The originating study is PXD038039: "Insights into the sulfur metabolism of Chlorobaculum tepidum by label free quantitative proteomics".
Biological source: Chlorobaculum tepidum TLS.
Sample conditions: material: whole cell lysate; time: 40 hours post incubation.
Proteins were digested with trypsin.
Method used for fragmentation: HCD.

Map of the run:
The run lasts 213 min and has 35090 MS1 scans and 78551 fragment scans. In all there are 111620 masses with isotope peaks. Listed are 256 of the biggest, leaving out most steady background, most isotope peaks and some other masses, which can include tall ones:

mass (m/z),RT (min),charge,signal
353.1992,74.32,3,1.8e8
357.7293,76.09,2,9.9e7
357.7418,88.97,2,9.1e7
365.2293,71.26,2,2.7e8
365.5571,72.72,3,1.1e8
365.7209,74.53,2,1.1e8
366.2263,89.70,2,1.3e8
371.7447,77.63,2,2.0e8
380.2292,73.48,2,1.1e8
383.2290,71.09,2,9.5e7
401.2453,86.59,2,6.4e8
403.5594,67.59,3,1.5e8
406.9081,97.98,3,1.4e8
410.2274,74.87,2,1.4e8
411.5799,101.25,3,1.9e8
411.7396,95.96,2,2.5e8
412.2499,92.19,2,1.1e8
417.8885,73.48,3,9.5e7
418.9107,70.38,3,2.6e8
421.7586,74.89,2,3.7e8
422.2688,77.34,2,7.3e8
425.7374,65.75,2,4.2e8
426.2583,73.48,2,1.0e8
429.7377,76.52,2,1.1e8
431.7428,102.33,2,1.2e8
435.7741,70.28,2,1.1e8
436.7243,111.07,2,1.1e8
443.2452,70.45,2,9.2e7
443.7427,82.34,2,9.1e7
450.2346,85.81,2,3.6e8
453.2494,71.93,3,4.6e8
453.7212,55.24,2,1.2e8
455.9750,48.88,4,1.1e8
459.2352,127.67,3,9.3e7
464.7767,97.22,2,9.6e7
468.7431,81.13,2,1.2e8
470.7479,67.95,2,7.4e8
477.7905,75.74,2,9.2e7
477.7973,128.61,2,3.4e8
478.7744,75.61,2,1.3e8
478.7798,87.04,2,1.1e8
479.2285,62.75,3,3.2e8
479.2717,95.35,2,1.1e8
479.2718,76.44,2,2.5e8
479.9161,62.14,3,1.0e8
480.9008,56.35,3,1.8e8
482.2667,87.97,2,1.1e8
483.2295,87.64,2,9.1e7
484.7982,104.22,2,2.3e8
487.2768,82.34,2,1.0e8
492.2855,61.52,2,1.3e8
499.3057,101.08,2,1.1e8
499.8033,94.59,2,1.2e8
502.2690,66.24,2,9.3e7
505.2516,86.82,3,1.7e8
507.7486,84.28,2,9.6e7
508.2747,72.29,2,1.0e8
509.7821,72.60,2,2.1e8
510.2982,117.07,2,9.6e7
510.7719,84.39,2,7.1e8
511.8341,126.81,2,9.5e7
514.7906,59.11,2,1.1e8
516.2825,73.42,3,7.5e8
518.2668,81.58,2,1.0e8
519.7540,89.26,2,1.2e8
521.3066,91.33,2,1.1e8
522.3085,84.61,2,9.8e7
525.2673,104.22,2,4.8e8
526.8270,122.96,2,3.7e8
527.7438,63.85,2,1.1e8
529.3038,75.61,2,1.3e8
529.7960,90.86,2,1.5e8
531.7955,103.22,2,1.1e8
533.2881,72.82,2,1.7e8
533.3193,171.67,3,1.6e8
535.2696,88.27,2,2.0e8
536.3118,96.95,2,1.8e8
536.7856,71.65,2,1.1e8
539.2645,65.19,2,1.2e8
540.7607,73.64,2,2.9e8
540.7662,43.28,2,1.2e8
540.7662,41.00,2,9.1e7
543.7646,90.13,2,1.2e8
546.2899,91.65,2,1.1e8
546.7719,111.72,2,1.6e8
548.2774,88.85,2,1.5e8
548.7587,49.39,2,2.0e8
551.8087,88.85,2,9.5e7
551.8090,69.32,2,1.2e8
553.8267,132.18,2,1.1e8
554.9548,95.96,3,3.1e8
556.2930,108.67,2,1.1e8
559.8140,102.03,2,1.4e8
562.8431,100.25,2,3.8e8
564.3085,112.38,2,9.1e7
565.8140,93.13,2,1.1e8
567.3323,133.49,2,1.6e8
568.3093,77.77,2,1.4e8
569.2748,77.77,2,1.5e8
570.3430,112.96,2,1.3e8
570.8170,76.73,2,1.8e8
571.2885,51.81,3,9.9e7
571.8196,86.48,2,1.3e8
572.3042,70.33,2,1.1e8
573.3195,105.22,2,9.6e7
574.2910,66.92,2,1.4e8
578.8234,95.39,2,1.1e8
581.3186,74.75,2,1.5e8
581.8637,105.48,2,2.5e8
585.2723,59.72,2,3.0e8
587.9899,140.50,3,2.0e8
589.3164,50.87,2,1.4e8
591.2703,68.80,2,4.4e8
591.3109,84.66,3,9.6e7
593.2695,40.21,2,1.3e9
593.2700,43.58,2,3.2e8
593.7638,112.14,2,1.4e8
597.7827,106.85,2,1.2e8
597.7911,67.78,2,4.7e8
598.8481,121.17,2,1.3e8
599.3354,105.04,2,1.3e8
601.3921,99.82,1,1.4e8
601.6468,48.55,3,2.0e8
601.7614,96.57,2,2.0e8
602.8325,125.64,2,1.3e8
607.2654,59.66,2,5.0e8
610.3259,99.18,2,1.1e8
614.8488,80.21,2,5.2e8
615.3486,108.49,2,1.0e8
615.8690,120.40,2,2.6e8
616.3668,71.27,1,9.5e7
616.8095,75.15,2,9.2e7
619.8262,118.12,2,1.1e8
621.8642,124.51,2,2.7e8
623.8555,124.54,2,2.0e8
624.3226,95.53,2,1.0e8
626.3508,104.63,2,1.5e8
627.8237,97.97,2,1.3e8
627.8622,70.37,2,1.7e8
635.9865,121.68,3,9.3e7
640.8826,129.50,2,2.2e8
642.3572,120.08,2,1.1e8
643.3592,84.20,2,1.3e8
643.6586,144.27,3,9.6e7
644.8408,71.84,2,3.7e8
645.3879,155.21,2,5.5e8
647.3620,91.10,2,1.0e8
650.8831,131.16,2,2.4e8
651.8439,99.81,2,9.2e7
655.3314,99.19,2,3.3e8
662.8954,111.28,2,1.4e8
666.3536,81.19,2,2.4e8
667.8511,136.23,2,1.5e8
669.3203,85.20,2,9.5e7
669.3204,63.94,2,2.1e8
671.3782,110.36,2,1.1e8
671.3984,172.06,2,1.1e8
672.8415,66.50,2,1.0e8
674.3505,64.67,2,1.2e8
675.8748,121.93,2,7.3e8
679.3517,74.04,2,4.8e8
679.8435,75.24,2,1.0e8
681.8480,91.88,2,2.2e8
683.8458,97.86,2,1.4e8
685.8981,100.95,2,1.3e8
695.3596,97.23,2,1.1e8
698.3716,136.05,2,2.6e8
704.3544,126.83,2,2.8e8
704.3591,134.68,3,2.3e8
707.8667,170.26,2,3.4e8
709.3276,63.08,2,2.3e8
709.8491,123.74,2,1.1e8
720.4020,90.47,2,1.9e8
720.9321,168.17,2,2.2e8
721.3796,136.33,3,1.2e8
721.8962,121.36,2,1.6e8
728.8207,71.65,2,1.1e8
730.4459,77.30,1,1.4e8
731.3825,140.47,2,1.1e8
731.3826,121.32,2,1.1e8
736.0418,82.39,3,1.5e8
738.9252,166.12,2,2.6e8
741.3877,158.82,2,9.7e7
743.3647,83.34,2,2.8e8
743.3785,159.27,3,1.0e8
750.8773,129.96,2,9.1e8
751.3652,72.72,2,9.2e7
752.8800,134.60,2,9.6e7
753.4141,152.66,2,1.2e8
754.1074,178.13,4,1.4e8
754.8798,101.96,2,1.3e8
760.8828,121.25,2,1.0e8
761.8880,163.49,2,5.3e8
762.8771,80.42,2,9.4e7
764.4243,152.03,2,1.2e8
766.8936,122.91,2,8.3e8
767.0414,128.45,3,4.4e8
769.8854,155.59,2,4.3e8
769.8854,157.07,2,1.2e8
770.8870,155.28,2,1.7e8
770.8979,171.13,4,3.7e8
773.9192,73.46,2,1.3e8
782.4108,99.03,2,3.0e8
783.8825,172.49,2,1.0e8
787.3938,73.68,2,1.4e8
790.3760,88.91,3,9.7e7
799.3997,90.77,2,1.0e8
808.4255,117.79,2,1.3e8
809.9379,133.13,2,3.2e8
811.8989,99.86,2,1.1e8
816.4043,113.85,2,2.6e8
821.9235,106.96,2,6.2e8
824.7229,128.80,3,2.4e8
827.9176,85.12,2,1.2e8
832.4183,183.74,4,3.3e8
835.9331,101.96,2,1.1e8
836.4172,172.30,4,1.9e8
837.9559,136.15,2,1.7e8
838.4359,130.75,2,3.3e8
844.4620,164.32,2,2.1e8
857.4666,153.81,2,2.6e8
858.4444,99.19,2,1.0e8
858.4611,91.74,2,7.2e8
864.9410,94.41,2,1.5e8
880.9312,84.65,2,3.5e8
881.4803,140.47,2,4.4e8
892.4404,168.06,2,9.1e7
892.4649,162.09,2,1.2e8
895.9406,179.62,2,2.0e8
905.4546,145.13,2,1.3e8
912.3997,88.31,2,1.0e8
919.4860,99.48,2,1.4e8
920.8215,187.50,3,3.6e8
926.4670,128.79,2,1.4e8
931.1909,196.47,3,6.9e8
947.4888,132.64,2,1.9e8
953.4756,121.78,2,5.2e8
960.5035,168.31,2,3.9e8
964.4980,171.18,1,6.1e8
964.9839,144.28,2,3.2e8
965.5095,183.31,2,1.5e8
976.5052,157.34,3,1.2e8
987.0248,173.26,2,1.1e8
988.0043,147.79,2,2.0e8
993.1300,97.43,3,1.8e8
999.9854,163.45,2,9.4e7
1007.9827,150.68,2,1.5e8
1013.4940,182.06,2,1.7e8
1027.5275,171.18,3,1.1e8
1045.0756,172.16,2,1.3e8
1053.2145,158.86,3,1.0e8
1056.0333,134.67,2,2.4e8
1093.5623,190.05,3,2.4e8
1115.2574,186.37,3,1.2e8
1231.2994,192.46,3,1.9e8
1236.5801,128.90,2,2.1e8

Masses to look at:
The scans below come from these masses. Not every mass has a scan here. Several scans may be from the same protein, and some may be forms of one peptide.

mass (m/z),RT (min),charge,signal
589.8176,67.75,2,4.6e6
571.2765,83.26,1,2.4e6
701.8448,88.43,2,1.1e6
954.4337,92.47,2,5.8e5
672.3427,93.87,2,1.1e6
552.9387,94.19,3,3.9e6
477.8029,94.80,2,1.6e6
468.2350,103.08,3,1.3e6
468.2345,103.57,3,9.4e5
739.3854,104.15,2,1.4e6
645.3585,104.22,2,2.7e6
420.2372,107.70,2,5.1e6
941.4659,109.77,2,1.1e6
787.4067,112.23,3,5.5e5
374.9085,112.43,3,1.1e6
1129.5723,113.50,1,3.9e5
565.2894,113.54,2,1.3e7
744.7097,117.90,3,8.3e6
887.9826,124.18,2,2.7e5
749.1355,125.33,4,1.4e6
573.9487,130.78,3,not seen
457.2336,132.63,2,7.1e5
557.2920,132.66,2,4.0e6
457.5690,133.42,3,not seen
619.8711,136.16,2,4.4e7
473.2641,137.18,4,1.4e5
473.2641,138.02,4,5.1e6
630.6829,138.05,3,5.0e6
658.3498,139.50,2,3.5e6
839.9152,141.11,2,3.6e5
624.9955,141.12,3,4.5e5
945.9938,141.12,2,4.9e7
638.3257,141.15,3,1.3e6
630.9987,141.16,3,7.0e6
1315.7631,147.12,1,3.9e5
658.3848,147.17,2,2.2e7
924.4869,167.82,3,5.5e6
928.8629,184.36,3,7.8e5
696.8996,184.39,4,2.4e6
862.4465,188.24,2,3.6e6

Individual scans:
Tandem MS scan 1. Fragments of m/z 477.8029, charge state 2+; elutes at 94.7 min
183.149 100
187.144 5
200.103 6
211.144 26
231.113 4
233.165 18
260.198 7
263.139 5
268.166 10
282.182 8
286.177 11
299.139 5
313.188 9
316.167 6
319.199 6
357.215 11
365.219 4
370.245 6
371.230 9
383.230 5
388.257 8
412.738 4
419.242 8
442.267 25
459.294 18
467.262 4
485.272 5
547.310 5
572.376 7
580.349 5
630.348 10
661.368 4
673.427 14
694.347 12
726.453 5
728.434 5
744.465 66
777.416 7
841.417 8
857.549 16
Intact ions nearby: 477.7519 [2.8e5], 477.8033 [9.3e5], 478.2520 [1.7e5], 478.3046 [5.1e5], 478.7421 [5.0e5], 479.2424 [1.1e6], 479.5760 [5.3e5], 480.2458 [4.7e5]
Peak identities:
* 260.198 = y2
* 388.257 = y3
* 459.294 = y4
* 572.376 = y5
* 673.427 = y6
* 744.465 = y7
* 857.549 = y8
* 211.144 = b2
* 282.182 = b3
* 383.230 = b4
* 370.245 = y3-H2O
* 371.230 = y3-NH3
* 442.267 = y4-NH3
* 726.453 = y7-H2O
* 365.219 = b4-H2O
* 183.149 = a2
* 200.103 = int(AQ)
* 268.166 = int(IAT-H2O)
* 286.177 = int(IAT)
* 313.188 = int(IAQ)
* 357.215 = int(ATIA)
Possible identities:
1) PIATIAQLK | 99%

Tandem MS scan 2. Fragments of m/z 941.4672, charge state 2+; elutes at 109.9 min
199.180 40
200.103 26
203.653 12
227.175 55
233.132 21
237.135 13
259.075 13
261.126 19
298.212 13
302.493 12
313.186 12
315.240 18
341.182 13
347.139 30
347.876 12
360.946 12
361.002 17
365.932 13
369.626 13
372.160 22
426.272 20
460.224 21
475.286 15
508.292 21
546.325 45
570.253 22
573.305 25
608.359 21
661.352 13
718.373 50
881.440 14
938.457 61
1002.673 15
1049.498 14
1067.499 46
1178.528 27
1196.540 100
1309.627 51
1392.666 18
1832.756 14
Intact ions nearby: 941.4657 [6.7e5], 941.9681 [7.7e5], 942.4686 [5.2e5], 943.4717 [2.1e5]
Peak identities:
* 475.286 = y4
* 546.325 = y5
* 661.352 = y6
* 718.373 = y7
* 881.440 = y8
* 938.457 = y9
* 1067.499 = y10
* 1196.540 = y11
* 1309.627 = y12
* 227.175 = b2
* 298.212 = b3
* 426.272 = b4
* 573.305 = b5
* 1049.498 = y10-H2O
* 1178.528 = y11-H2O
* 1392.666 = y13-CH4SO
* 199.180 = a2
* 200.103 = int(AQ)
* 233.132 = int(M(+15.99)I-CO)
* 261.126 = int(M(+15.99)I)
* 313.186 = int(LAQ)
* 347.139 = int(AQM(+15.99))
* 460.224 = int(LAQM(+15.99))
Possible identities:
1) LLAQM(+15.99)IEEGYGDANTIK | 99%

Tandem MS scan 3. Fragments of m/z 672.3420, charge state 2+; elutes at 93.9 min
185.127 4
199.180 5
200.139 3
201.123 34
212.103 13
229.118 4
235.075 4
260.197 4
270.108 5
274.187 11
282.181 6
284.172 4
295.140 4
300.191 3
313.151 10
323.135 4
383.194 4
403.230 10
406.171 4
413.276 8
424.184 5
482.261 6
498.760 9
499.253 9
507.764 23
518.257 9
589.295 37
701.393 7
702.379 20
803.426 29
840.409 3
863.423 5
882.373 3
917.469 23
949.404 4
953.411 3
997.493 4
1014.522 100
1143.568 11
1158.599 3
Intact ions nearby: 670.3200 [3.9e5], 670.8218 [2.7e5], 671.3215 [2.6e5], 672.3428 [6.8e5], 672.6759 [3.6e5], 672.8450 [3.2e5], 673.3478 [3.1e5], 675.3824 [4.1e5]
Peak identities:
* 274.187 = y2
* 403.230 = y3
* 518.257 = y4
* 589.295 = y5
* 702.379 = y6
* 803.426 = y7
* 917.469 = y8
* 1014.522 = y9
* 507.764 = y9++
* 1143.568 = y10
* 201.123 = b2
* 997.493 = y9-NH3
* 498.760 = y9-H2O++
* 499.253 = y9-NH3++
* 185.127 = int(LA)
* 212.103 = int(PN)
* 229.118 = int(EV)
* 295.140 = int(PNT-H2O)
* 313.151 = int(PNT)
Possible identities:
1) SLEPNTLADEVR | 99%

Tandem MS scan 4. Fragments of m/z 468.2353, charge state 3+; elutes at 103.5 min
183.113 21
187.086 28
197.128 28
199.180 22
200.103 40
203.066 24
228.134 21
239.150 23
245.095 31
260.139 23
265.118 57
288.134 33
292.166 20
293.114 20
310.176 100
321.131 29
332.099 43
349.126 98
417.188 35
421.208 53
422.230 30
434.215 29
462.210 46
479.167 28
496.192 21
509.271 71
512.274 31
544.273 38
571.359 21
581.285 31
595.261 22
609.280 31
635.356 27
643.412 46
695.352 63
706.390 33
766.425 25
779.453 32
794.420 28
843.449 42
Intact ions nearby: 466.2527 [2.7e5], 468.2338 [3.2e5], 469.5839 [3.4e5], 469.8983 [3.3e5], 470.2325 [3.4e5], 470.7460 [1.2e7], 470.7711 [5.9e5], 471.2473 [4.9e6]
Peak identities:
* 635.356 = y5
* 706.390 = y6
* 843.449 = y7
* 422.230 = y7++
* 544.273 = y9++
* 203.066 = b2
* 571.359 = y5-CH4SO
* 779.453 = y7-CH4SO
* 512.274 = y9-CH4SO++
Possible identities:
1) SDIPM(+15.99)HALSM(+15.99)LR | 90%

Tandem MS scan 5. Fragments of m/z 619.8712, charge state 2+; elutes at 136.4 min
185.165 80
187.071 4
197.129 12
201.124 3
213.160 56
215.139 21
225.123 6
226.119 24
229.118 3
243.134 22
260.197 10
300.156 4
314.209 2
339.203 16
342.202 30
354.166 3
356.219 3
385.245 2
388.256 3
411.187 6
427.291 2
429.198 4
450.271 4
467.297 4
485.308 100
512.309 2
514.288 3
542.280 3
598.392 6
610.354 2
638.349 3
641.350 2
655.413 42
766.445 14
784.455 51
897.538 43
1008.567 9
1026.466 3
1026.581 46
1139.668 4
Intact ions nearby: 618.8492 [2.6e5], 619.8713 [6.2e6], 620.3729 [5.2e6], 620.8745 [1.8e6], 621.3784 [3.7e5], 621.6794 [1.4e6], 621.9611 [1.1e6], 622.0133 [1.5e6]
Peak identities:
* 260.197 = y2
* 388.256 = y3
* 485.308 = y4
* 598.392 = y5
* 655.413 = y6
* 784.455 = y7
* 897.538 = y8
* 1026.581 = y9
* 1139.668 = y10
* 213.160 = b2
* 342.202 = b3
* 641.350 = b6
* 467.297 = y4-H2O
* 766.445 = y7-H2O
* 1008.567 = y9-H2O
* 185.165 = a2
* 314.209 = a3
* 187.071 = int(EG)
* 215.139 = int(LE-CO)
* 225.123 = int(LE-H2O)
* 226.119 = int(PQ)
* 243.134 = int(LE)
* 300.156 = int(IEG)
* 339.203 = int(LPQ)
* 356.219 = int(LEI)
* 429.198 = int(EIEG)
Possible identities:
1) VLEIEGLPQLK | 99%

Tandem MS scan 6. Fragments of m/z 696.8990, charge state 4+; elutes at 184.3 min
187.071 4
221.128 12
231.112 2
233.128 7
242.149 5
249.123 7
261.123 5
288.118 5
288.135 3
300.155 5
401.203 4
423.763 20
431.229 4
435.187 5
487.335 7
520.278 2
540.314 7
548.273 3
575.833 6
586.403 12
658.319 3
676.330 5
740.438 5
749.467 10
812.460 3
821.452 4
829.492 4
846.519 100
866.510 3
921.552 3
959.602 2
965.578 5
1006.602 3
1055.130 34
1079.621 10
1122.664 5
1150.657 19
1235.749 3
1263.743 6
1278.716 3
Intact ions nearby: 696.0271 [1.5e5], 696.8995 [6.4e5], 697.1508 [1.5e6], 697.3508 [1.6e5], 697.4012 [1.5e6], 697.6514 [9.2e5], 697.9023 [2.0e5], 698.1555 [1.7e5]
Peak identities:
* 487.335 = y4
* 586.403 = y5
* 749.467 = y6
* 846.519 = y7
* 423.763 = y7++
* 959.602 = y8
* 921.552 = y16++
* 1006.602 = y18++
* 1055.130 = y19++
* 249.123 = b2
* 435.187 = b4
* 548.273 = b5
* 676.330 = b6
* 829.492 = y7-NH3
* 231.112 = b2-H2O
* 288.135 = b3-H2O
* 658.319 = b6-H2O
* 221.128 = a2
* 520.278 = a5
* 187.071 = int(GE)
* 233.128 = int(PY-CO)
* 242.149 = int(LQ)
* 261.123 = int(PY)
* 288.118 = int(TGE)
* 300.155 = int(GEL)
* 401.203 = int(TGEL)
* 431.229 = int(PYVA)
Possible identities:
1) FTGELQPGITLRDLVNAIPYVAIKR | 90%

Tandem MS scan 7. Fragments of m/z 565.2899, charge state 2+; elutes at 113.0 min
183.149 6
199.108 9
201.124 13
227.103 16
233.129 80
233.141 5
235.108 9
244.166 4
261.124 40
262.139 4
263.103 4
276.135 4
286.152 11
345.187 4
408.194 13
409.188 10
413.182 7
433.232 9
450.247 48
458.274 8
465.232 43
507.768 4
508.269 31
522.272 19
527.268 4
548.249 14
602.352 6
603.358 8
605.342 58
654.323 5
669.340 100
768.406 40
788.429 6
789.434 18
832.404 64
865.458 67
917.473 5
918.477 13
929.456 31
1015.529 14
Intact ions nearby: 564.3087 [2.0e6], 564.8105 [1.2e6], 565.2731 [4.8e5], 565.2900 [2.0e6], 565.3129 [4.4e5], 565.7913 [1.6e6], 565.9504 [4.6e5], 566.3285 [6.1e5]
Peak identities:
* 409.188 = y3
* 522.272 = y4
* 669.340 = y5
* 832.404 = y6
* 929.456 = y7
* 465.232 = y7++
* 201.124 = b2
* 345.187 = y3-CH4SO
* 458.274 = y4-CH4SO
* 605.342 = y5-CH4SO
* 768.406 = y6-CH4SO
* 408.194 = y6-NH3++
* 865.458 = y7-CH4SO
* 433.232 = y7-CH4SO++
Possible identities:
1) SLPYFIM(+15.99)SR | 99%

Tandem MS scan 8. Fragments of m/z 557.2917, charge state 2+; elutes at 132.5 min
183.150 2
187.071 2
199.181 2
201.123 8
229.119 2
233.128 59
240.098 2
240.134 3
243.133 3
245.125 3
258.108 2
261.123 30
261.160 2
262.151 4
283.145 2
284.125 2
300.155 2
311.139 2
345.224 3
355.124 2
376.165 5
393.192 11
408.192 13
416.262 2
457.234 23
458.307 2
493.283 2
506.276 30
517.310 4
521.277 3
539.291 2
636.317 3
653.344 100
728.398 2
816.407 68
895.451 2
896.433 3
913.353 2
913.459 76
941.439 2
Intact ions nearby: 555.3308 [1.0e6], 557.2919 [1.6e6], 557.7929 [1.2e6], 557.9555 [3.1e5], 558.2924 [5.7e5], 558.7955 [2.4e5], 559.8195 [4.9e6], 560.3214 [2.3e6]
Against scan 7, this peptide measures about 16.00 Da lighter. Recurring here: scan 7's b2. Moved by the same mass: that scan's y3 to 393.192, y4 to 506.276, y5 to 653.344, y6 to 816.407, y7 to 913.459.
Peak identities:
* 262.151 = y2
* 393.192 = y3
* 506.276 = y4
* 653.344 = y5
* 816.407 = y6
* 913.459 = y7
* 457.234 = y7++
* 201.123 = b2
* 245.125 = y2-NH3
* 376.165 = y3-NH3
* 636.317 = y5-NH3
* 895.451 = y7-H2O
* 896.433 = y7-NH3
* 233.128 = int(PY-CO)
* 261.123 = int(PY)
* 261.160 = int(FI)
* 283.145 = int(YF-CO)
* 311.139 = int(YF)
* 408.192 = int(PYF)
* 521.277 = int(LPYF)
Possible identities:
1) SLPYFIMSR | 99%

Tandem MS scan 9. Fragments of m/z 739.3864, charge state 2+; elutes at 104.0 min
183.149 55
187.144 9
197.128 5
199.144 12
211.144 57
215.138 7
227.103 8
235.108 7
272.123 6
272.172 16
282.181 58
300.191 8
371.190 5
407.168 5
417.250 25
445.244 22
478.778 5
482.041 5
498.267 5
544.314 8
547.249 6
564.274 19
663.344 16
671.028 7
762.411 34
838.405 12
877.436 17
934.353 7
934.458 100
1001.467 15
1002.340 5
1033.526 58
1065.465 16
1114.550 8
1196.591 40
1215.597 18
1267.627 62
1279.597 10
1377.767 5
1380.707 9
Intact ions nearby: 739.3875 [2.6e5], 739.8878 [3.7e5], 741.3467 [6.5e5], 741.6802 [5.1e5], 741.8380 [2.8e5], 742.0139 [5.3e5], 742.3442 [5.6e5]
Peak identities:
* 564.274 = y6
* 663.344 = y7
* 762.411 = y8
* 877.436 = y9
* 934.458 = y10
* 1033.526 = y11
* 1196.591 = y12
* 1267.627 = y13
* 1380.707 = y14
* 211.144 = b2
* 282.181 = b3
* 445.244 = b4
* 544.314 = b5
* 547.249 = y6-NH3
* 183.149 = a2
* 417.250 = a4
* 199.144 = int(VV)
* 235.108 = int(AY)
* 272.123 = int(VGD)
* 371.190 = int(VGDV)
Possible identities:
1) PLAYVGDVVGTGSSR | 99%

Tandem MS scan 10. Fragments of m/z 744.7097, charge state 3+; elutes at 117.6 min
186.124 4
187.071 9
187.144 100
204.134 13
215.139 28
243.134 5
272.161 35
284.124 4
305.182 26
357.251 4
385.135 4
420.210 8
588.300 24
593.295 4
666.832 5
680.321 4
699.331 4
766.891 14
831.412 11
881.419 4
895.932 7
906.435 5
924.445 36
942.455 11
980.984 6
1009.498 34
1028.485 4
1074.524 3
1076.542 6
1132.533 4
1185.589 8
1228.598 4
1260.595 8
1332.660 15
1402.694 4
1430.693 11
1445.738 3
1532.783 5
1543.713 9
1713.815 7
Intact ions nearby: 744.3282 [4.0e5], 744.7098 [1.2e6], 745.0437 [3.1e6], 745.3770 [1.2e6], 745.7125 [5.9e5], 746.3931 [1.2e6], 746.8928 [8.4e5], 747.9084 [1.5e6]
Peak identities:
* 204.134 = y2
* 305.182 = y3
* 420.210 = y4
* 588.300 = y6
* 942.455 = y9
* 1185.589 = y11
* 593.295 = y11++
* 1332.660 = y12
* 666.832 = y12++
* 1445.738 = y13
* 1532.783 = y14
* 766.891 = y14++
* 831.412 = y15++
* 895.932 = y16++
* 924.445 = y17++
* 980.984 = y18++
* 1009.498 = y19++
* 215.139 = b2
* 272.161 = b3
* 186.124 = y2-H2O
* 699.331 = y7-NH3
* 187.144 = a2
* 187.071 = int(GE)
* 284.124 = int(PAD)
Possible identities:
1) TLGLGEESIFSRPEQPADTGK | 99%

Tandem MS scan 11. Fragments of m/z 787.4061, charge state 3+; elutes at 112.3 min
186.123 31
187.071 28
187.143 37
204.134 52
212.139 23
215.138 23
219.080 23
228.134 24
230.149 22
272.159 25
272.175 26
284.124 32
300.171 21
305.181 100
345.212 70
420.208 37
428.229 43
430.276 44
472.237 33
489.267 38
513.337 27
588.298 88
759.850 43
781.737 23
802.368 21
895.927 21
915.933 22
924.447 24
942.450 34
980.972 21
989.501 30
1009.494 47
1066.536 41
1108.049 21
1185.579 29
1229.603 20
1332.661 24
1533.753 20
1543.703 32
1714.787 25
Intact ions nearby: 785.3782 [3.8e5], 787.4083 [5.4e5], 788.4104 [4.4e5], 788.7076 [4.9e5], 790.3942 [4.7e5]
Compared with scan 10, this peptide measures about 128.09 Da heavier. Shared peaks include that scan's y6, y9, y11, y12, y16++, y17++, y18++ and y19++.
Peak identities:
* 204.134 = y2
* 305.181 = y3
* 420.208 = y4
* 588.298 = y6
* 942.450 = y9
* 1185.579 = y11
* 1332.661 = y12
* 895.927 = y16++
* 924.447 = y17++
* 980.972 = y18++
* 1009.494 = y19++
* 230.149 = b2
* 513.337 = b5
* 186.123 = y2-H2O
* 915.933 = y17-NH3++
* 1108.049 = y21-NH3++
* 212.139 = b2-H2O
* 781.737 = prec-NH3+++
* 187.071 = int(GE)
* 187.143 = int(TL-CO)
* 215.138 = int(TL)
* 228.134 = int(GLG)
* 272.159 = int(TLG)
* 284.124 = int(PAD)
Possible identities:
1) KTLGLGEESIFSRPEQPADTGK | 99%

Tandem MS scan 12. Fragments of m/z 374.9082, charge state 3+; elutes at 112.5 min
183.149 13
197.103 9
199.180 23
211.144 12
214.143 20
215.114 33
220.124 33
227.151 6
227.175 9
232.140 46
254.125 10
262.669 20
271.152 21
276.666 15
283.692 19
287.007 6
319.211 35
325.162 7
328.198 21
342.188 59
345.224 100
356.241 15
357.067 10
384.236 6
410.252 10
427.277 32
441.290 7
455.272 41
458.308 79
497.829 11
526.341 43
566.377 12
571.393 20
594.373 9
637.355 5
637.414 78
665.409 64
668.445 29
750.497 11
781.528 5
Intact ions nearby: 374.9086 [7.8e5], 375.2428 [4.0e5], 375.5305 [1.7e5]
Peak identities:
* 232.140 = y2
* 345.224 = y3
* 458.308 = y4
* 571.393 = y5
* 668.445 = y6
* 781.528 = y7
* 497.829 = y9++
* 526.341 = y10++
* 342.188 = b4
* 455.272 = b5
* 276.666 = b6++
* 665.409 = b7
* 215.114 = y2-NH3
* 328.198 = y3-NH3
* 325.162 = b4-NH3
* 427.277 = a5
* 637.414 = a7
* 183.149 = int(IP-CO)
* 199.180 = int(LI-CO)
* 211.144 = int(IP)
* 227.175 = int(LI)
* 271.152 = int(GGR)
* 384.236 = int(GGRI)
Possible identities:
1) AGGRIPLIIGR | 99%

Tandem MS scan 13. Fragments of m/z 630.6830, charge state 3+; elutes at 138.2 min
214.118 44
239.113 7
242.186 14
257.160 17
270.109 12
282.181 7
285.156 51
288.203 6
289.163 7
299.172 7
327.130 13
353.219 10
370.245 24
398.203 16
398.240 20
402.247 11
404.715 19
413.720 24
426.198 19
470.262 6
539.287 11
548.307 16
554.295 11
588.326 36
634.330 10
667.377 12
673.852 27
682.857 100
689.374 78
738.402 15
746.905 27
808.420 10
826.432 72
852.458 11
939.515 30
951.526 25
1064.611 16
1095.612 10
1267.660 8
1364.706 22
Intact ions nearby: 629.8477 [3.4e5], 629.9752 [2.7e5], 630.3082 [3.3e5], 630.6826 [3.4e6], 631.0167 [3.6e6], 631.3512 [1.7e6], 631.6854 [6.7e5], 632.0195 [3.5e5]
Peak identities:
* 289.163 = y2
* 402.247 = y3
* 588.326 = y4
* 689.374 = y5
* 826.432 = y6
* 413.720 = y6++
* 939.515 = y7
* 470.262 = y7++
* 1095.612 = y9
* 548.307 = y9++
* 1267.660 = y11
* 634.330 = y11++
* 1364.706 = y12
* 682.857 = y12++
* 746.905 = y13++
* 214.118 = b3
* 285.156 = b4
* 398.240 = b5
* 852.458 = b10
* 951.526 = b11
* 1064.611 = b12
* 808.420 = y6-H2O
* 404.715 = y6-H2O++
* 673.852 = y12-H2O++
* 257.160 = a4
* 370.245 = a5
* 239.113 = int(HT)
* 242.186 = int(LK)
* 270.109 = int(PGD)
* 327.130 = int(PGDG)
* 398.203 = int(KPGD)
* 426.198 = int(PGDGV)
* 539.287 = int(PGDGVI)
Possible identities:
1) GGVALKPGDGVIHTWLNR | 99%

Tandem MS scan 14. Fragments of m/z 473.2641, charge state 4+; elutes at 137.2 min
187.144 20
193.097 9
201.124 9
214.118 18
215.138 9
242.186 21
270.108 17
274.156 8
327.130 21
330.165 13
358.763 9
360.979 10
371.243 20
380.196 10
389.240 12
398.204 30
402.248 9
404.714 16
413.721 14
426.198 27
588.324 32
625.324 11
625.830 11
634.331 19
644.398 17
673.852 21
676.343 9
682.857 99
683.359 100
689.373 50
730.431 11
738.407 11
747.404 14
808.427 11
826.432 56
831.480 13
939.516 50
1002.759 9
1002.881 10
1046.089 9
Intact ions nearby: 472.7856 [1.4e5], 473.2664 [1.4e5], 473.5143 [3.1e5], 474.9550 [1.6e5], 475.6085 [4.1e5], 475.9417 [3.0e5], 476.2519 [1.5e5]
The same neutral mass as scan 13, at another charge. Shared peaks include that scan's y3, y4, y5, y6, y6++, y7, y11++ and y12++.
Peak identities:
* 402.248 = y3
* 588.324 = y4
* 689.373 = y5
* 826.432 = y6
* 413.721 = y6++
* 939.516 = y7
* 634.331 = y11++
* 682.857 = y12++
* 214.118 = b3
* 808.427 = y6-H2O
* 404.714 = y6-H2O++
* 625.324 = y11-H2O++
* 673.852 = y12-H2O++
* 242.186 = int(LK)
* 270.108 = int(PGD)
* 327.130 = int(PGDG)
* 398.204 = int(KPGD)
* 426.198 = int(PGDGV)
* 625.830 = y11-H2O++ M+1
* 683.359 = y12++ M+1
Possible identities:
1) GGVALKPGDGVIHTWLNR | 90%

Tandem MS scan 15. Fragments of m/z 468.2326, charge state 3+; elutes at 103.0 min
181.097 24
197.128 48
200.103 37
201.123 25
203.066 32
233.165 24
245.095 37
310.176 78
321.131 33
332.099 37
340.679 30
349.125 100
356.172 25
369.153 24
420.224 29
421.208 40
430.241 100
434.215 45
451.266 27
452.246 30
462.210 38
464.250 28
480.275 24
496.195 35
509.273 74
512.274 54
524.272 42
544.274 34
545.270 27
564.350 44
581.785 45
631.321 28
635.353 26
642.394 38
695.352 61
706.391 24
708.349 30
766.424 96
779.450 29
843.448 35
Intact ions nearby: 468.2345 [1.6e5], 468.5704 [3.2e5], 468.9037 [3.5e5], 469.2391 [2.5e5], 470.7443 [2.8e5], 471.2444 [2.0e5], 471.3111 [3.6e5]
The same precursor as scan 4. Shared peaks include that scan's b2, y5, y6, y7 and y9++.
Peak identities:
* 635.353 = y5
* 706.391 = y6
* 843.448 = y7
* 544.274 = y9++
* 203.066 = b2
* 642.394 = y6-CH4SO
* 779.450 = y7-CH4SO
* 512.274 = y9-CH4SO++
Possible identities:
1) SDIPM(+15.99)HALSM(+15.99)LR | 90%

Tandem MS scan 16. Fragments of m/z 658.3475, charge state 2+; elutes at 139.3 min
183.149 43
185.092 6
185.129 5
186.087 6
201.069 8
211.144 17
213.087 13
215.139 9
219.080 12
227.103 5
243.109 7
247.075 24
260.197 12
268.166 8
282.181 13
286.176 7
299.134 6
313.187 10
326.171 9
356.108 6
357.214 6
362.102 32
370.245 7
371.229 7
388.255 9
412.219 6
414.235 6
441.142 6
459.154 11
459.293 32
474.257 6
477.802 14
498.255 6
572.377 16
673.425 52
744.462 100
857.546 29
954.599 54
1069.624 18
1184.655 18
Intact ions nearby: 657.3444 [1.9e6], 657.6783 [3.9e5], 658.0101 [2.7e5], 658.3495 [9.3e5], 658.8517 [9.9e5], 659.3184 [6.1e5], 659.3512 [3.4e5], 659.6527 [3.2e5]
Relative to scan 1, the neutral mass is about 361.09 Da heavier. Shared peaks include that scan's y2, y3, y4, y5, y6, y7 and y8.
Peak identities:
* 260.197 = y2
* 388.255 = y3
* 459.293 = y4
* 572.377 = y5
* 673.425 = y6
* 744.462 = y7
* 857.546 = y8
* 954.599 = y9
* 477.802 = y9++
* 1069.624 = y10
* 1184.655 = y11
* 247.075 = b2
* 362.102 = b3
* 459.154 = b4
* 370.245 = y3-H2O
* 371.229 = y3-NH3
* 441.142 = b4-H2O
* 219.080 = a2
* 183.149 = int(PI-CO)
* 185.092 = int(DP-CO)
* 185.129 = int(IA)
* 211.144 = int(PI)
* 213.087 = int(DP)
* 215.139 = int(TI)
* 268.166 = int(IAT-H2O)
* 282.181 = int(PIA)
* 286.176 = int(IAT)
* 313.187 = int(IAQ)
* 326.171 = int(DPI)
* 357.214 = int(ATIA)
* 414.235 = int(TIAQ)
Possible identities:
1) MDDPIATIAQLK | 99%

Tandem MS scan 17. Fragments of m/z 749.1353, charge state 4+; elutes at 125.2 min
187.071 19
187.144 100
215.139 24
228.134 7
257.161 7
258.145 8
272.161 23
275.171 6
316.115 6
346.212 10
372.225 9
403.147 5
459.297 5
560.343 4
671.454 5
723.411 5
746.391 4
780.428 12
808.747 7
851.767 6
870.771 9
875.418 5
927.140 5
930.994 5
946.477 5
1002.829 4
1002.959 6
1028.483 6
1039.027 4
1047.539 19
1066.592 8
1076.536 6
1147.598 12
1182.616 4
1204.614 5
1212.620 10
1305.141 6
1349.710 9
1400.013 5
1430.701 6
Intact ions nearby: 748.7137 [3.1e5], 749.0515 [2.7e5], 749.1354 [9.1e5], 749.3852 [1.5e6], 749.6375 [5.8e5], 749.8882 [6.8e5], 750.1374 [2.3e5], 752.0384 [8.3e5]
Relative to scan 10, this peptide measures about 761.40 Da heavier. The peaks in common include that scan's b2 and b3. Moved by the same mass, divided by the ion's charge: scan 10's y3 to 1066.592 (y10 here), y6 to 1349.710 (y13 here), y14++ to 1147.598 (y21++ here), y17++ to 1305.141 (y24++ here).
Peak identities:
* 275.171 = y2
* 346.212 = y3
* 459.297 = y4
* 560.343 = y5
* 723.411 = y6
* 780.428 = y7
* 1066.592 = y10
* 1349.710 = y13
* 1147.598 = y21++
* 1305.141 = y24++
* 927.140 = y26+++
* 215.139 = b2
* 272.161 = b3
* 1047.539 = b10
* 257.161 = y2-H2O
* 258.145 = y2-NH3
* 1039.027 = y19-NH3++
* 187.144 = a2
* 187.071 = int(GE)
* 228.134 = int(GLG)
* 316.115 = int(GEE)
* 403.147 = int(GEES)
Possible identities:
1) TLGLGEESIFSRPEQPADTGKGYTLAQK | 90%

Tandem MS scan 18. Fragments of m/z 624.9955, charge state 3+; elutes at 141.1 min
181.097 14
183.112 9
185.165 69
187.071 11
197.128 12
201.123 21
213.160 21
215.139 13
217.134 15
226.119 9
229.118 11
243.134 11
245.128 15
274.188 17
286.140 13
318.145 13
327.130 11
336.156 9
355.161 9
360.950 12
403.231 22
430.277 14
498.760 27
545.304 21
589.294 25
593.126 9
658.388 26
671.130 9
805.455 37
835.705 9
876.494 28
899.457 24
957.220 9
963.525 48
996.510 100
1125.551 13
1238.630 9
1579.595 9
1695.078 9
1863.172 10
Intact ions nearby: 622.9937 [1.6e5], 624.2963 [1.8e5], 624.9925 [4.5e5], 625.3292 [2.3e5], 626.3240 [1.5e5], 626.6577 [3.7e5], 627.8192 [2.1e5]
Against scan 3, the neutral mass is about 529.30 Da heavier. Shared peaks include scan 3's y2, y3 and y5.
Peak identities:
* 274.188 = y2
* 403.231 = y3
* 589.294 = y5
* 899.457 = y8
* 996.510 = y9
* 498.760 = y9++
* 1125.551 = y10
* 1238.630 = y11
* 213.160 = b2
* 185.165 = a2
* 183.112 = int(IS-H2O)
* 187.071 = int(AD)
* 197.128 = int(T(-18.01)L)
* 201.123 = int(IS)
* 215.139 = int(LE-CO)
* 229.118 = int(EV)
* 243.134 = int(LE)
* 318.145 = int(STF-H2O)
* 336.156 = int(STF)
Possible identities:
1) VISTFSLEPNT(-18.01)LADEVR | 85%
2) other | 15%

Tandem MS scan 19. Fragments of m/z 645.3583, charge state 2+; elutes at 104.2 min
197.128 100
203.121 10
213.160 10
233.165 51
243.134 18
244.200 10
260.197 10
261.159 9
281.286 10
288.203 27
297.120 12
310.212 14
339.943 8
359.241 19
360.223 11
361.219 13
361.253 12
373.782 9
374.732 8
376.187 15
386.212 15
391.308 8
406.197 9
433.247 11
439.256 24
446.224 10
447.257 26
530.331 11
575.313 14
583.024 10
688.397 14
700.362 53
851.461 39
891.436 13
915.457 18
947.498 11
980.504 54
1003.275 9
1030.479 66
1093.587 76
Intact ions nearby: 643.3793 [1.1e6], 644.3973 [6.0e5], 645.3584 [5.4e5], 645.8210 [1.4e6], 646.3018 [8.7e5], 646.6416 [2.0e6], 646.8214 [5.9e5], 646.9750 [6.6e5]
Peak identities:
* 360.223 = y3
* 447.257 = y4
* 575.313 = y5
* 688.397 = y6
* 851.461 = y7
* 980.504 = y8
* 1093.587 = y9
* 197.128 = b2
* 310.212 = b3
* 439.256 = b4
* 213.160 = int(VI)
* 243.134 = int(IE)
* 406.197 = int(IEY)
Possible identities:
1) PVIEYLQSNVK | 99%

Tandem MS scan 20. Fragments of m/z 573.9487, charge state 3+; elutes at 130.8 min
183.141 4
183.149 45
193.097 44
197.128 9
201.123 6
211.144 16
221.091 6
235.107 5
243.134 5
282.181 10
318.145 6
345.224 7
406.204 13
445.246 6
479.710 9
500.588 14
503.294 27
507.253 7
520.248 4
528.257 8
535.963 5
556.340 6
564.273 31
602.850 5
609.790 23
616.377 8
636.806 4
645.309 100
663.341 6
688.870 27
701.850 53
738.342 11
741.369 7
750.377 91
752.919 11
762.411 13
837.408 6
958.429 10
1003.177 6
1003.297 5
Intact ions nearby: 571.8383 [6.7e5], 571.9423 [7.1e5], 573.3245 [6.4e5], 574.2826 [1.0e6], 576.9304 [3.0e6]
Compared with scan 9, this peptide measures about 242.07 Da heavier. Shared peaks include scan 9's y6, y7 and y8.
Peak identities:
* 406.204 = y4
* 507.253 = y5
* 564.273 = y6
* 663.341 = y7
* 762.411 = y8
* 528.257 = y11++
* 609.790 = y12++
* 645.309 = y13++
* 701.850 = y14++
* 750.377 = y15++
* 500.588 = y15+++
* 221.091 = b2
* 318.145 = b3
* 958.429 = b9
* 741.369 = y15-H2O++
* 193.097 = a2
* 183.149 = int(PL-CO)
* 211.144 = int(PL)
* 235.107 = int(AY)
* 282.181 = int(PLA)
* 445.246 = int(YPLA)
Possible identities:
1) GYPLAYVGDVVGTGSSR plus a sodium ion in place of a proton (+21.982 Da), site not determined | 90%

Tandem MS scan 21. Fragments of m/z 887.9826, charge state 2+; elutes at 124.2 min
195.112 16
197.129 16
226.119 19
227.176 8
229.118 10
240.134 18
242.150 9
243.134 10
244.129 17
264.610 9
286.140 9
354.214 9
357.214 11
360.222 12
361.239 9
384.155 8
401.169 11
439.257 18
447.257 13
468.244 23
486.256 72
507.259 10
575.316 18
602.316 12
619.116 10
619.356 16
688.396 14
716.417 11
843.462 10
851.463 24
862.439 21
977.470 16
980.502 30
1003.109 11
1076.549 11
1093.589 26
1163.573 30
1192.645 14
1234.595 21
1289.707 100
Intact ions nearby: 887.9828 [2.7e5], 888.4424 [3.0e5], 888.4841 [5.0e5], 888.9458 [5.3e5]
Compared with scan 19, the neutral mass is about 485.25 Da heavier. Recurring here: scan 19's y3, y4, y5, y6, y7, y8 and y9.
Peak identities:
* 360.222 = y3
* 447.257 = y4
* 575.316 = y5
* 688.396 = y6
* 851.463 = y7
* 980.502 = y8
* 1093.589 = y9
* 1192.645 = y10
* 1289.707 = y11
* 229.118 = b2
* 357.214 = b3
* 486.256 = b4
* 1076.549 = y9-NH3
* 468.244 = b4-H2O
* 197.129 = int(PV)
* 242.150 = int(LQ)
* 243.134 = int(IE)
* 244.129 = int(DK)
* 439.257 = int(EPVI)
* 602.316 = int(PVIEY)
Possible identities:
1) LDKEPVIEYLQSNVK | 99%
Apparently also in the isolation window: ASGVNLASVDAGDFTPVR, 2+, precursor 888.45. Ions: y5 619.356, y8 862.439, y9 977.470, y11 1163.573

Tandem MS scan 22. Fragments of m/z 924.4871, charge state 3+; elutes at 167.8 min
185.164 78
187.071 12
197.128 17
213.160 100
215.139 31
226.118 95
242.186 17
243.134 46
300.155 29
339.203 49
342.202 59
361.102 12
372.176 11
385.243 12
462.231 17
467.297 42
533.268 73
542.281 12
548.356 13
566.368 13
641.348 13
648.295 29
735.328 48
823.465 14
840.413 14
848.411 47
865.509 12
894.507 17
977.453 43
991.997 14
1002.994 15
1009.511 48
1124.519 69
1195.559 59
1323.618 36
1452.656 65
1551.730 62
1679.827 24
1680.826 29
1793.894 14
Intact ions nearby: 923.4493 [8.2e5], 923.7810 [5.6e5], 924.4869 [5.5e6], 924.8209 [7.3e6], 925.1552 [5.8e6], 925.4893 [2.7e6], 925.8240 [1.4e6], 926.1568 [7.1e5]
Compared with scan 5, this peptide measures about 1532.71 Da heavier. Shared peaks include that scan's b2, b3 and b6.
Peak identities:
* 462.231 = y4
* 533.268 = y5
* 648.295 = y6
* 735.328 = y7
* 848.411 = y8
* 977.453 = y9
* 1124.519 = y10
* 1195.559 = y11
* 1323.618 = y12
* 1452.656 = y13
* 1551.730 = y14
* 1679.827 = y15
* 840.413 = y15++
* 1009.511 = y18++
* 213.160 = b2
* 342.202 = b3
* 641.348 = b6
* 185.164 = a2
* 187.071 = int(EG)
* 215.139 = int(LE-CO)
* 226.118 = int(PQ)
* 242.186 = int(LK)
* 243.134 = int(LE)
* 300.155 = int(IEG)
* 339.203 = int(LPQ)
* 372.176 = int(EIE)
* 467.297 = int(PQLK)
* 566.368 = int(PQLKV)
* 1680.826 = y15 M+1
Possible identities:
1) VLEIEGLPQLKVEQAFELSDASAER | 99%

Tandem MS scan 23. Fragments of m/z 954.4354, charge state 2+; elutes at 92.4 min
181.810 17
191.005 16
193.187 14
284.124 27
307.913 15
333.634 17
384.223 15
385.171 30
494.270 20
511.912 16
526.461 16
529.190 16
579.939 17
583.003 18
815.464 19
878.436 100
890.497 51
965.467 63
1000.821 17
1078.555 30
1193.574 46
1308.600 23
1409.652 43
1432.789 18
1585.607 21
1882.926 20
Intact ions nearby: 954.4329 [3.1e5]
Peak identities:
* 494.270 = y4
* 878.436 = y8
* 965.467 = y9
* 1078.555 = y10
* 1193.574 = y11
* 1308.600 = y12
* 1409.652 = y13
* 284.124 = b3
* 385.171 = b4
Possible identities:
1) PGETNTDDLSPASEAFTR | 99%

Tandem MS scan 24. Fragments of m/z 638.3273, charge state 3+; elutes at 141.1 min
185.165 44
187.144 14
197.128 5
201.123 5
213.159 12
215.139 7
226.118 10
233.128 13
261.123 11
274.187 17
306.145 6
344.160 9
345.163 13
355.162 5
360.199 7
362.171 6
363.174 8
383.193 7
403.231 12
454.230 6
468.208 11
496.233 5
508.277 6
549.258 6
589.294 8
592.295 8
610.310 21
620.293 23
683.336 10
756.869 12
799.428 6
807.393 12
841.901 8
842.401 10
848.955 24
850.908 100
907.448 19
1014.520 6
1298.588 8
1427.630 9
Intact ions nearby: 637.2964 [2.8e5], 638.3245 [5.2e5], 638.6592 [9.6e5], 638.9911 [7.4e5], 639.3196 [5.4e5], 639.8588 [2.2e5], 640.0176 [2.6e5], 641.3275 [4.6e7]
Compared with scan 18, this peptide measures about 40.00 Da heavier. The peaks in common include scan 18's b2, y2, y3 and y5.
Peak identities:
* 274.187 = y2
* 403.231 = y3
* 589.294 = y5
* 1014.520 = y9
* 683.336 = y12++
* 756.869 = y13++
* 807.393 = y14++
* 850.908 = y15++
* 907.448 = y16++
* 213.159 = b2
* 841.901 = y15-H2O++
* 842.401 = y15-NH3++
* 185.165 = a2
* 187.144 = int(TL-CO)
* 197.128 = int(TL-H2O)
* 201.123 = int(IS)
* 215.139 = int(TL)
* 344.160 = int(LE(+21.98)P-H2O)
* 362.171 = int(LE(+21.98)P)
Possible identities:
1) VISTFSLEPNTLADEVR with a sodium ion in place of a proton (+21.982 Da) (unlocalised) | 90%

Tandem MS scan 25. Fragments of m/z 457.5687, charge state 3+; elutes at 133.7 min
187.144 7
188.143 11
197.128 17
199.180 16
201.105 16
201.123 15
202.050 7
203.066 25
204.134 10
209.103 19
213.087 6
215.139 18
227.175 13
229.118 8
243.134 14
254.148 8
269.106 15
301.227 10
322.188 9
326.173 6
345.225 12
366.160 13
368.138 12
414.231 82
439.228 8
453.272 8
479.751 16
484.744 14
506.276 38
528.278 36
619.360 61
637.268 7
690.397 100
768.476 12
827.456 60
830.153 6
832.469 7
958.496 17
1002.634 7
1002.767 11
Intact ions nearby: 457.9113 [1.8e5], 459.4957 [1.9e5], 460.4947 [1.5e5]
Peak identities:
* 506.276 = y4
* 619.360 = y5
* 690.397 = y6
* 827.456 = y7
* 414.231 = y7++
* 958.496 = y8
* 479.751 = y8++
* 528.278 = y9++
* 203.066 = b2
* 201.123 = int(LS)
* 209.103 = int(HA)
* 229.118 = int(DI)
* 269.106 = int(MH)
* 322.188 = int(HAL)
* 326.173 = int(DIP)
* 366.160 = int(PMH)
Possible identities:
1) SDIPMHALSMLR | 99%

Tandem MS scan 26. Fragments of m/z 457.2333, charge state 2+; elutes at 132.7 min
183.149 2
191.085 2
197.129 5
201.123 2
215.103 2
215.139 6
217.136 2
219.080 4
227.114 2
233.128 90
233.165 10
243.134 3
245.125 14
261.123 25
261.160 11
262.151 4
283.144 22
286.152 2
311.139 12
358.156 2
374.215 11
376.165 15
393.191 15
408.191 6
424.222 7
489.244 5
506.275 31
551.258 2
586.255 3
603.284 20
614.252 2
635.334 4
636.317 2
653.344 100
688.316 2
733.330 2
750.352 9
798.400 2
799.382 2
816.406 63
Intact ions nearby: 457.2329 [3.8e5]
Compared with scan 8, the neutral mass is about 200.12 Da lighter. The two peak together, so the shorter may have broken off the longer in the ion source. Shared peaks include that scan's y2, y3, y4, y5 and y6.
Peak identities:
* 262.151 = y2
* 393.191 = y3
* 506.275 = y4
* 653.344 = y5
* 816.406 = y6
* 261.123 = b2
* 408.191 = b3
* 245.125 = y2-NH3
* 376.165 = y3-NH3
* 489.244 = y4-NH3
* 635.334 = y5-H2O
* 636.317 = y5-NH3
* 798.400 = y6-H2O
* 799.382 = y6-NH3
* 233.128 = a2
* 191.085 = int(MS-CO)
* 219.080 = int(MS)
* 233.165 = int(FI-CO)
* 261.160 = int(FI)
* 283.144 = int(YF-CO)
* 311.139 = int(YF)
* 424.222 = int(YFI)
Possible identities:
1) PYFIMSR | 99%

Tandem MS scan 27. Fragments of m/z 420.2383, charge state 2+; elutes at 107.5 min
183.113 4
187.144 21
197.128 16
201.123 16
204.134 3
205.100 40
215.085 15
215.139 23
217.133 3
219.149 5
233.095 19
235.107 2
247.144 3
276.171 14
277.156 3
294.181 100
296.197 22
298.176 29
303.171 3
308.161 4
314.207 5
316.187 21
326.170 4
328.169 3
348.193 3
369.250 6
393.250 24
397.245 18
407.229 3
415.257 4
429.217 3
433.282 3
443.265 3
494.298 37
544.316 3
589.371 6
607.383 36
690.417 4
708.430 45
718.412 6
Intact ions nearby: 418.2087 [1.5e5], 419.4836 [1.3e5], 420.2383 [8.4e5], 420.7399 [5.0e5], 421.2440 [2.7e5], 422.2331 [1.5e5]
Peak identities:
* 294.181 = y2
* 393.250 = y3
* 494.298 = y4
* 607.383 = y5
* 708.430 = y6
* 233.095 = b2
* 276.171 = y2-H2O
* 277.156 = y2-NH3
* 589.371 = y5-H2O
* 690.417 = y6-H2O
* 215.085 = b2-H2O
* 328.169 = b3-H2O
* 429.217 = b4-H2O
* 205.100 = a2
* 183.113 = int(TV-H2O)
* 187.144 = int(TL-CO)
* 197.128 = int(TL-H2O)
* 201.123 = int(TV)
* 215.139 = int(TL)
* 219.149 = int(VF-CO)
* 247.144 = int(VF)
* 296.197 = int(LTV-H2O)
* 298.176 = int(TLT-H2O)
* 314.207 = int(LTV)
* 316.187 = int(TLT)
* 348.193 = int(TVF)
* 415.257 = int(TLTV)
Possible identities:
1) MTLTVFK | 99%

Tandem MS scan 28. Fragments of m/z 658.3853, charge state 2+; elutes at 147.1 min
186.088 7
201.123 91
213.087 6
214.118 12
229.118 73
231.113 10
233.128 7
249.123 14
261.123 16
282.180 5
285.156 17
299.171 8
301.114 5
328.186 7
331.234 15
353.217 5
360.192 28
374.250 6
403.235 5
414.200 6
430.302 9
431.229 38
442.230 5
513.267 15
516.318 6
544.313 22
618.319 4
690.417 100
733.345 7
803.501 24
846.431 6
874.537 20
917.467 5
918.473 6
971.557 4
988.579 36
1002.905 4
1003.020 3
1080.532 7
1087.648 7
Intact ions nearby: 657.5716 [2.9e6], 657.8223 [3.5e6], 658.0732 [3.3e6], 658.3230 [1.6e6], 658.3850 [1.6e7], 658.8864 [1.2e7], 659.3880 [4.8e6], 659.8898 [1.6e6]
Peak identities:
* 331.234 = y3
* 430.302 = y4
* 690.417 = y6
* 803.501 = y7
* 874.537 = y8
* 988.579 = y9
* 1087.648 = y10
* 229.118 = b2
* 328.186 = b3
* 442.230 = b4
* 513.267 = b5
* 971.557 = y9-NH3
* 201.123 = a2
* 186.088 = int(NA)
* 214.118 = int(VN)
* 233.128 = int(PY-CO)
* 261.123 = int(PY)
* 282.180 = int(AIP)
* 285.156 = int(VNA)
* 299.171 = int(NAI)
* 360.192 = int(PYV)
* 431.229 = int(PYVA)
* 544.313 = int(PYVAI)
Possible identities:
1) DLVNAIPYVAIK | 99%
Apparently also in the isolation window: EFPDVKLEDFGNGVYALDEDARK, 4+, precursor 657.57. Ions: y3 374.250, y5 618.319, y6 733.345, y7 846.431, y8 917.467, y9 1080.532

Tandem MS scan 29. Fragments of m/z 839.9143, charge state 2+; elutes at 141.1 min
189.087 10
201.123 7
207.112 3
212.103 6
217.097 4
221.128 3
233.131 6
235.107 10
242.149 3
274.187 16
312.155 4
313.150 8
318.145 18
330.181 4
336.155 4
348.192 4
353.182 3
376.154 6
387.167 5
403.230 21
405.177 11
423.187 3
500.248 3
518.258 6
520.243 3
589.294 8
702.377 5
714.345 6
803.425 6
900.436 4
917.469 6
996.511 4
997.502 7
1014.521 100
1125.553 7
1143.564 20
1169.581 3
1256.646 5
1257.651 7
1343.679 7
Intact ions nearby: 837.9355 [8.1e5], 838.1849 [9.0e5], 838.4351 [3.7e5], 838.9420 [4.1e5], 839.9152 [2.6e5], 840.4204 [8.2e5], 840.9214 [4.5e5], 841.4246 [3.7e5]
Against scan 3, this peptide measures about 335.14 Da heavier. The peaks in common include that scan's y3, y4, y5, y6, y7, y8, y9 and y10.
Peak identities:
* 274.187 = y2
* 403.230 = y3
* 518.258 = y4
* 589.294 = y5
* 702.377 = y6
* 803.425 = y7
* 917.469 = y8
* 1014.521 = y9
* 1143.564 = y10
* 1256.646 = y11
* 1343.679 = y12
* 189.087 = b2
* 336.155 = b3
* 423.187 = b4
* 500.248 = y4-H2O
* 900.436 = y8-NH3
* 996.511 = y9-H2O
* 997.502 = y9-NH3
* 1125.553 = y10-H2O
* 318.145 = b3-H2O
* 405.177 = b4-H2O
* 201.123 = int(SL)
* 207.112 = int(FS-CO)
* 212.103 = int(PN)
* 217.097 = int(FS-H2O)
* 235.107 = int(FS)
* 313.150 = int(PNT)
* 330.181 = int(FSL-H2O)
* 348.192 = int(FSL)
* 1257.651 = y11 M+1
Possible identities:
1) STFSLEPNTLADEVR | 99%

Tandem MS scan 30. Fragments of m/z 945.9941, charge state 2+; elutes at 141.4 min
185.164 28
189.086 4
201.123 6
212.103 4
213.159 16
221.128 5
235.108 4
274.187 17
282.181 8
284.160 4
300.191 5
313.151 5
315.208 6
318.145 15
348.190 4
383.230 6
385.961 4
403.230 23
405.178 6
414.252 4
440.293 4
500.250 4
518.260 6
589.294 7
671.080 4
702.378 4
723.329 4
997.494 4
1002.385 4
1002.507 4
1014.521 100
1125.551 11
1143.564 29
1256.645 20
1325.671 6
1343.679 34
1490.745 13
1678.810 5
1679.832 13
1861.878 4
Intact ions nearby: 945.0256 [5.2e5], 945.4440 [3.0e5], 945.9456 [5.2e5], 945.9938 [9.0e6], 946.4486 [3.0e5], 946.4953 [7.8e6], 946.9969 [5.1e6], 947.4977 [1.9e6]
Against scan 18, the neutral mass is about 18.01 Da heavier. Recurring here: that scan's b2, y2, y3 and y5. Shifted by that mass: scan 18's y9 to 1014.521, y10 to 1143.564, y11 to 1256.645.
Peak identities:
* 274.187 = y2
* 403.230 = y3
* 518.260 = y4
* 589.294 = y5
* 702.378 = y6
* 1014.521 = y9
* 1143.564 = y10
* 1256.645 = y11
* 1343.679 = y12
* 1490.745 = y13
* 213.159 = b2
* 300.191 = b3
* 500.250 = y4-H2O
* 997.494 = y9-NH3
* 1125.551 = y10-H2O
* 1325.671 = y12-H2O
* 282.181 = b3-H2O
* 383.230 = b4-H2O
* 185.164 = a2
* 189.086 = int(ST)
* 201.123 = int(IS)
* 212.103 = int(PN)
* 235.108 = int(FS)
* 313.151 = int(PNT)
* 348.190 = int(FSL)
Possible identities:
1) VISTFSLEPNTLADEVR | 99%

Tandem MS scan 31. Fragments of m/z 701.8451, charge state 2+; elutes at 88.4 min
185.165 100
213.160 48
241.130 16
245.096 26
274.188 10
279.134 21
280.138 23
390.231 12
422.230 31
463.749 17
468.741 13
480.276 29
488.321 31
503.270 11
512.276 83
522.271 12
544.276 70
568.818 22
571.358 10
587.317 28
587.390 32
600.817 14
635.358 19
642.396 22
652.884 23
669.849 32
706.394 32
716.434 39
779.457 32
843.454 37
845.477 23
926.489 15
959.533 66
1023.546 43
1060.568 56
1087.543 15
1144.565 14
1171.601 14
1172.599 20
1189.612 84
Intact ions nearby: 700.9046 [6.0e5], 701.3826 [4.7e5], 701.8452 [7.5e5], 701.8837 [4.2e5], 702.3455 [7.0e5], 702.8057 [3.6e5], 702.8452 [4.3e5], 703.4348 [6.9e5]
The same neutral mass as scan 15, in a different charge state, but 15 min earlier. Shared peaks include scan 15's y5, y6, y7 and y9++.
Peak identities:
* 522.271 = y4
* 635.358 = y5
* 706.394 = y6
* 843.454 = y7
* 422.230 = y7++
* 1087.543 = y9
* 544.276 = y9++
* 600.817 = y10++
* 571.358 = y5-CH4SO
* 642.396 = y6-CH4SO
* 779.457 = y7-CH4SO
* 390.231 = y7-CH4SO++
* 926.489 = y8-CH4SO
* 1023.546 = y9-CH4SO
* 512.276 = y9-CH4SO++
* 568.818 = y10-CH4SO++
* 669.849 = prec-CH4SO++
Possible identities:
1) SDIPM(+15.99)HALSM(+15.99)LR | 99%

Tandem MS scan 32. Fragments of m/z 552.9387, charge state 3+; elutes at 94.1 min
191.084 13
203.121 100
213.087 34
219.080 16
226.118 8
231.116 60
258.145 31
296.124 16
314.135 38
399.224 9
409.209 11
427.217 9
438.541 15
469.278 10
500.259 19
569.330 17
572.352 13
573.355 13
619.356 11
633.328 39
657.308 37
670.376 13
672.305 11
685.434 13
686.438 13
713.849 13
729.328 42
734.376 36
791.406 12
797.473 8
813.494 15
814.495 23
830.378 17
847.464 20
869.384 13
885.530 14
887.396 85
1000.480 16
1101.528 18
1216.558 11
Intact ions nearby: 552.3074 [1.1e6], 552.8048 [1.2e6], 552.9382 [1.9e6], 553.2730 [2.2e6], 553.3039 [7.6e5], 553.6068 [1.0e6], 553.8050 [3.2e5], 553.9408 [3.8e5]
Peak identities:
* 500.259 = y4
* 672.305 = y6
* 729.328 = y7
* 830.378 = y8
* 887.396 = y9
* 1000.480 = y10
* 1101.528 = y11
* 1216.558 = y12
* 657.308 = y13++
* 438.541 = y13+++
* 713.849 = y14++
* 231.116 = b2
* 869.384 = y9-H2O
* 203.121 = a2
* 213.087 = int(PD)
* 296.124 = int(PDT-H2O)
* 314.135 = int(PDT)
* 427.217 = int(LPDT)
Possible identities:
1) MVLPDTLGTGGDSHTR | 99%
Apparently also in the isolation window: SGLLTPEM(+15.99)IK, 2+, precursor 552.80. Ions: b3 258.145, b6 569.330, y5 633.328, y6 734.376, y7 847.464

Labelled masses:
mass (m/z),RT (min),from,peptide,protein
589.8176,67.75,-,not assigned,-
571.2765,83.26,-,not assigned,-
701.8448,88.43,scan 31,SDIPM(+15.99)HALSM(+15.99)LR,acn
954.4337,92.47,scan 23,PGETNTDDLSPASEAFTR,acn
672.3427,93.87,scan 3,SLEPNTLADEVR,acn
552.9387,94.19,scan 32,MVLPDTLGTGGDSHTR,acn
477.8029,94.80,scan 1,PIATIAQLK,acn
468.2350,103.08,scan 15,SDIPM(+15.99)HALSM(+15.99)LR,acn
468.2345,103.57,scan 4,SDIPM(+15.99)HALSM(+15.99)LR,acn
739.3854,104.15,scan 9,PLAYVGDVVGTGSSR,acn
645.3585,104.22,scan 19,PVIEYLQSNVK,acn
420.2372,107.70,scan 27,MTLTVFK,acn
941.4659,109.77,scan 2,LLAQM(+15.99)IEEGYGDANTIK,acn
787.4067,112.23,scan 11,KTLGLGEESIFSRPEQPADTGK,acn
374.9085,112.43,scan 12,AGGRIPLIIGR,acn
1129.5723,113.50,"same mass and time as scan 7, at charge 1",SLPYFIM(+15.99)SR,acn
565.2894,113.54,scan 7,SLPYFIM(+15.99)SR,acn
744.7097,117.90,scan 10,TLGLGEESIFSRPEQPADTGK,acn
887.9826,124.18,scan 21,LDKEPVIEYLQSNVK,acn
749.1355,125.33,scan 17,TLGLGEESIFSRPEQPADTGKGYTLAQK,acn
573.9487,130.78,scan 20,GYPLAYVGDVVGTGSSR + a sodium ion in place of a proton (+21.982 Da) (site open),acn
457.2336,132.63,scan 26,PYFIMSR,acn
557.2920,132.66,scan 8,SLPYFIMSR,acn
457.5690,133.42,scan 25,SDIPMHALSMLR,acn
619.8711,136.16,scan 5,VLEIEGLPQLK,acn
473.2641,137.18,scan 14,GGVALKPGDGVIHTWLNR,acn
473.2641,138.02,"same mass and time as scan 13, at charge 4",GGVALKPGDGVIHTWLNR,acn
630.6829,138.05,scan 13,GGVALKPGDGVIHTWLNR,acn
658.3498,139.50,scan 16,MDDPIATIAQLK,acn
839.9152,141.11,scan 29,STFSLEPNTLADEVR,acn
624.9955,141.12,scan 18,VISTFSLEPNT(-18.01)LADEVR,acn
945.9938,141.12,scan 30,VISTFSLEPNTLADEVR,acn
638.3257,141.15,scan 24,"VISTFSLEPNTLADEVR plus a sodium ion in place of a proton (+21.982 Da), site not determined",acn
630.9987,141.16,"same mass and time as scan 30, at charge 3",VISTFSLEPNTLADEVR,acn
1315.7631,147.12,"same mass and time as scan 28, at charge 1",DLVNAIPYVAIK,acn
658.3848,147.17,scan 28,DLVNAIPYVAIK,acn
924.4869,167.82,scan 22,VLEIEGLPQLKVEQAFELSDASAER,acn
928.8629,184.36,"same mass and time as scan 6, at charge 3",FTGELQPGITLRDLVNAIPYVAIKR,acn
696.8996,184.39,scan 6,FTGELQPGITLRDLVNAIPYVAIKR,acn
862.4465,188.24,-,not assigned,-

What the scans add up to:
- Scans 1, 2, 3, 4, 5, 6, 7, 8, 9, 10, 11, 12, 13, 14, 15, 16, 17, 18, 19, 20, 21, 22, 23, 24, 25, 26, 27, 28, 29, 30, 31 and 32: 25 peptides of Aconitate hydratase B (acn, Q8KEY9). These scans cover residues 169-175, 177-206, 209-220, 223-239, 315-342, 350-378, 450-492, 527-551, 569-593 and 602-633 of its 854 residues.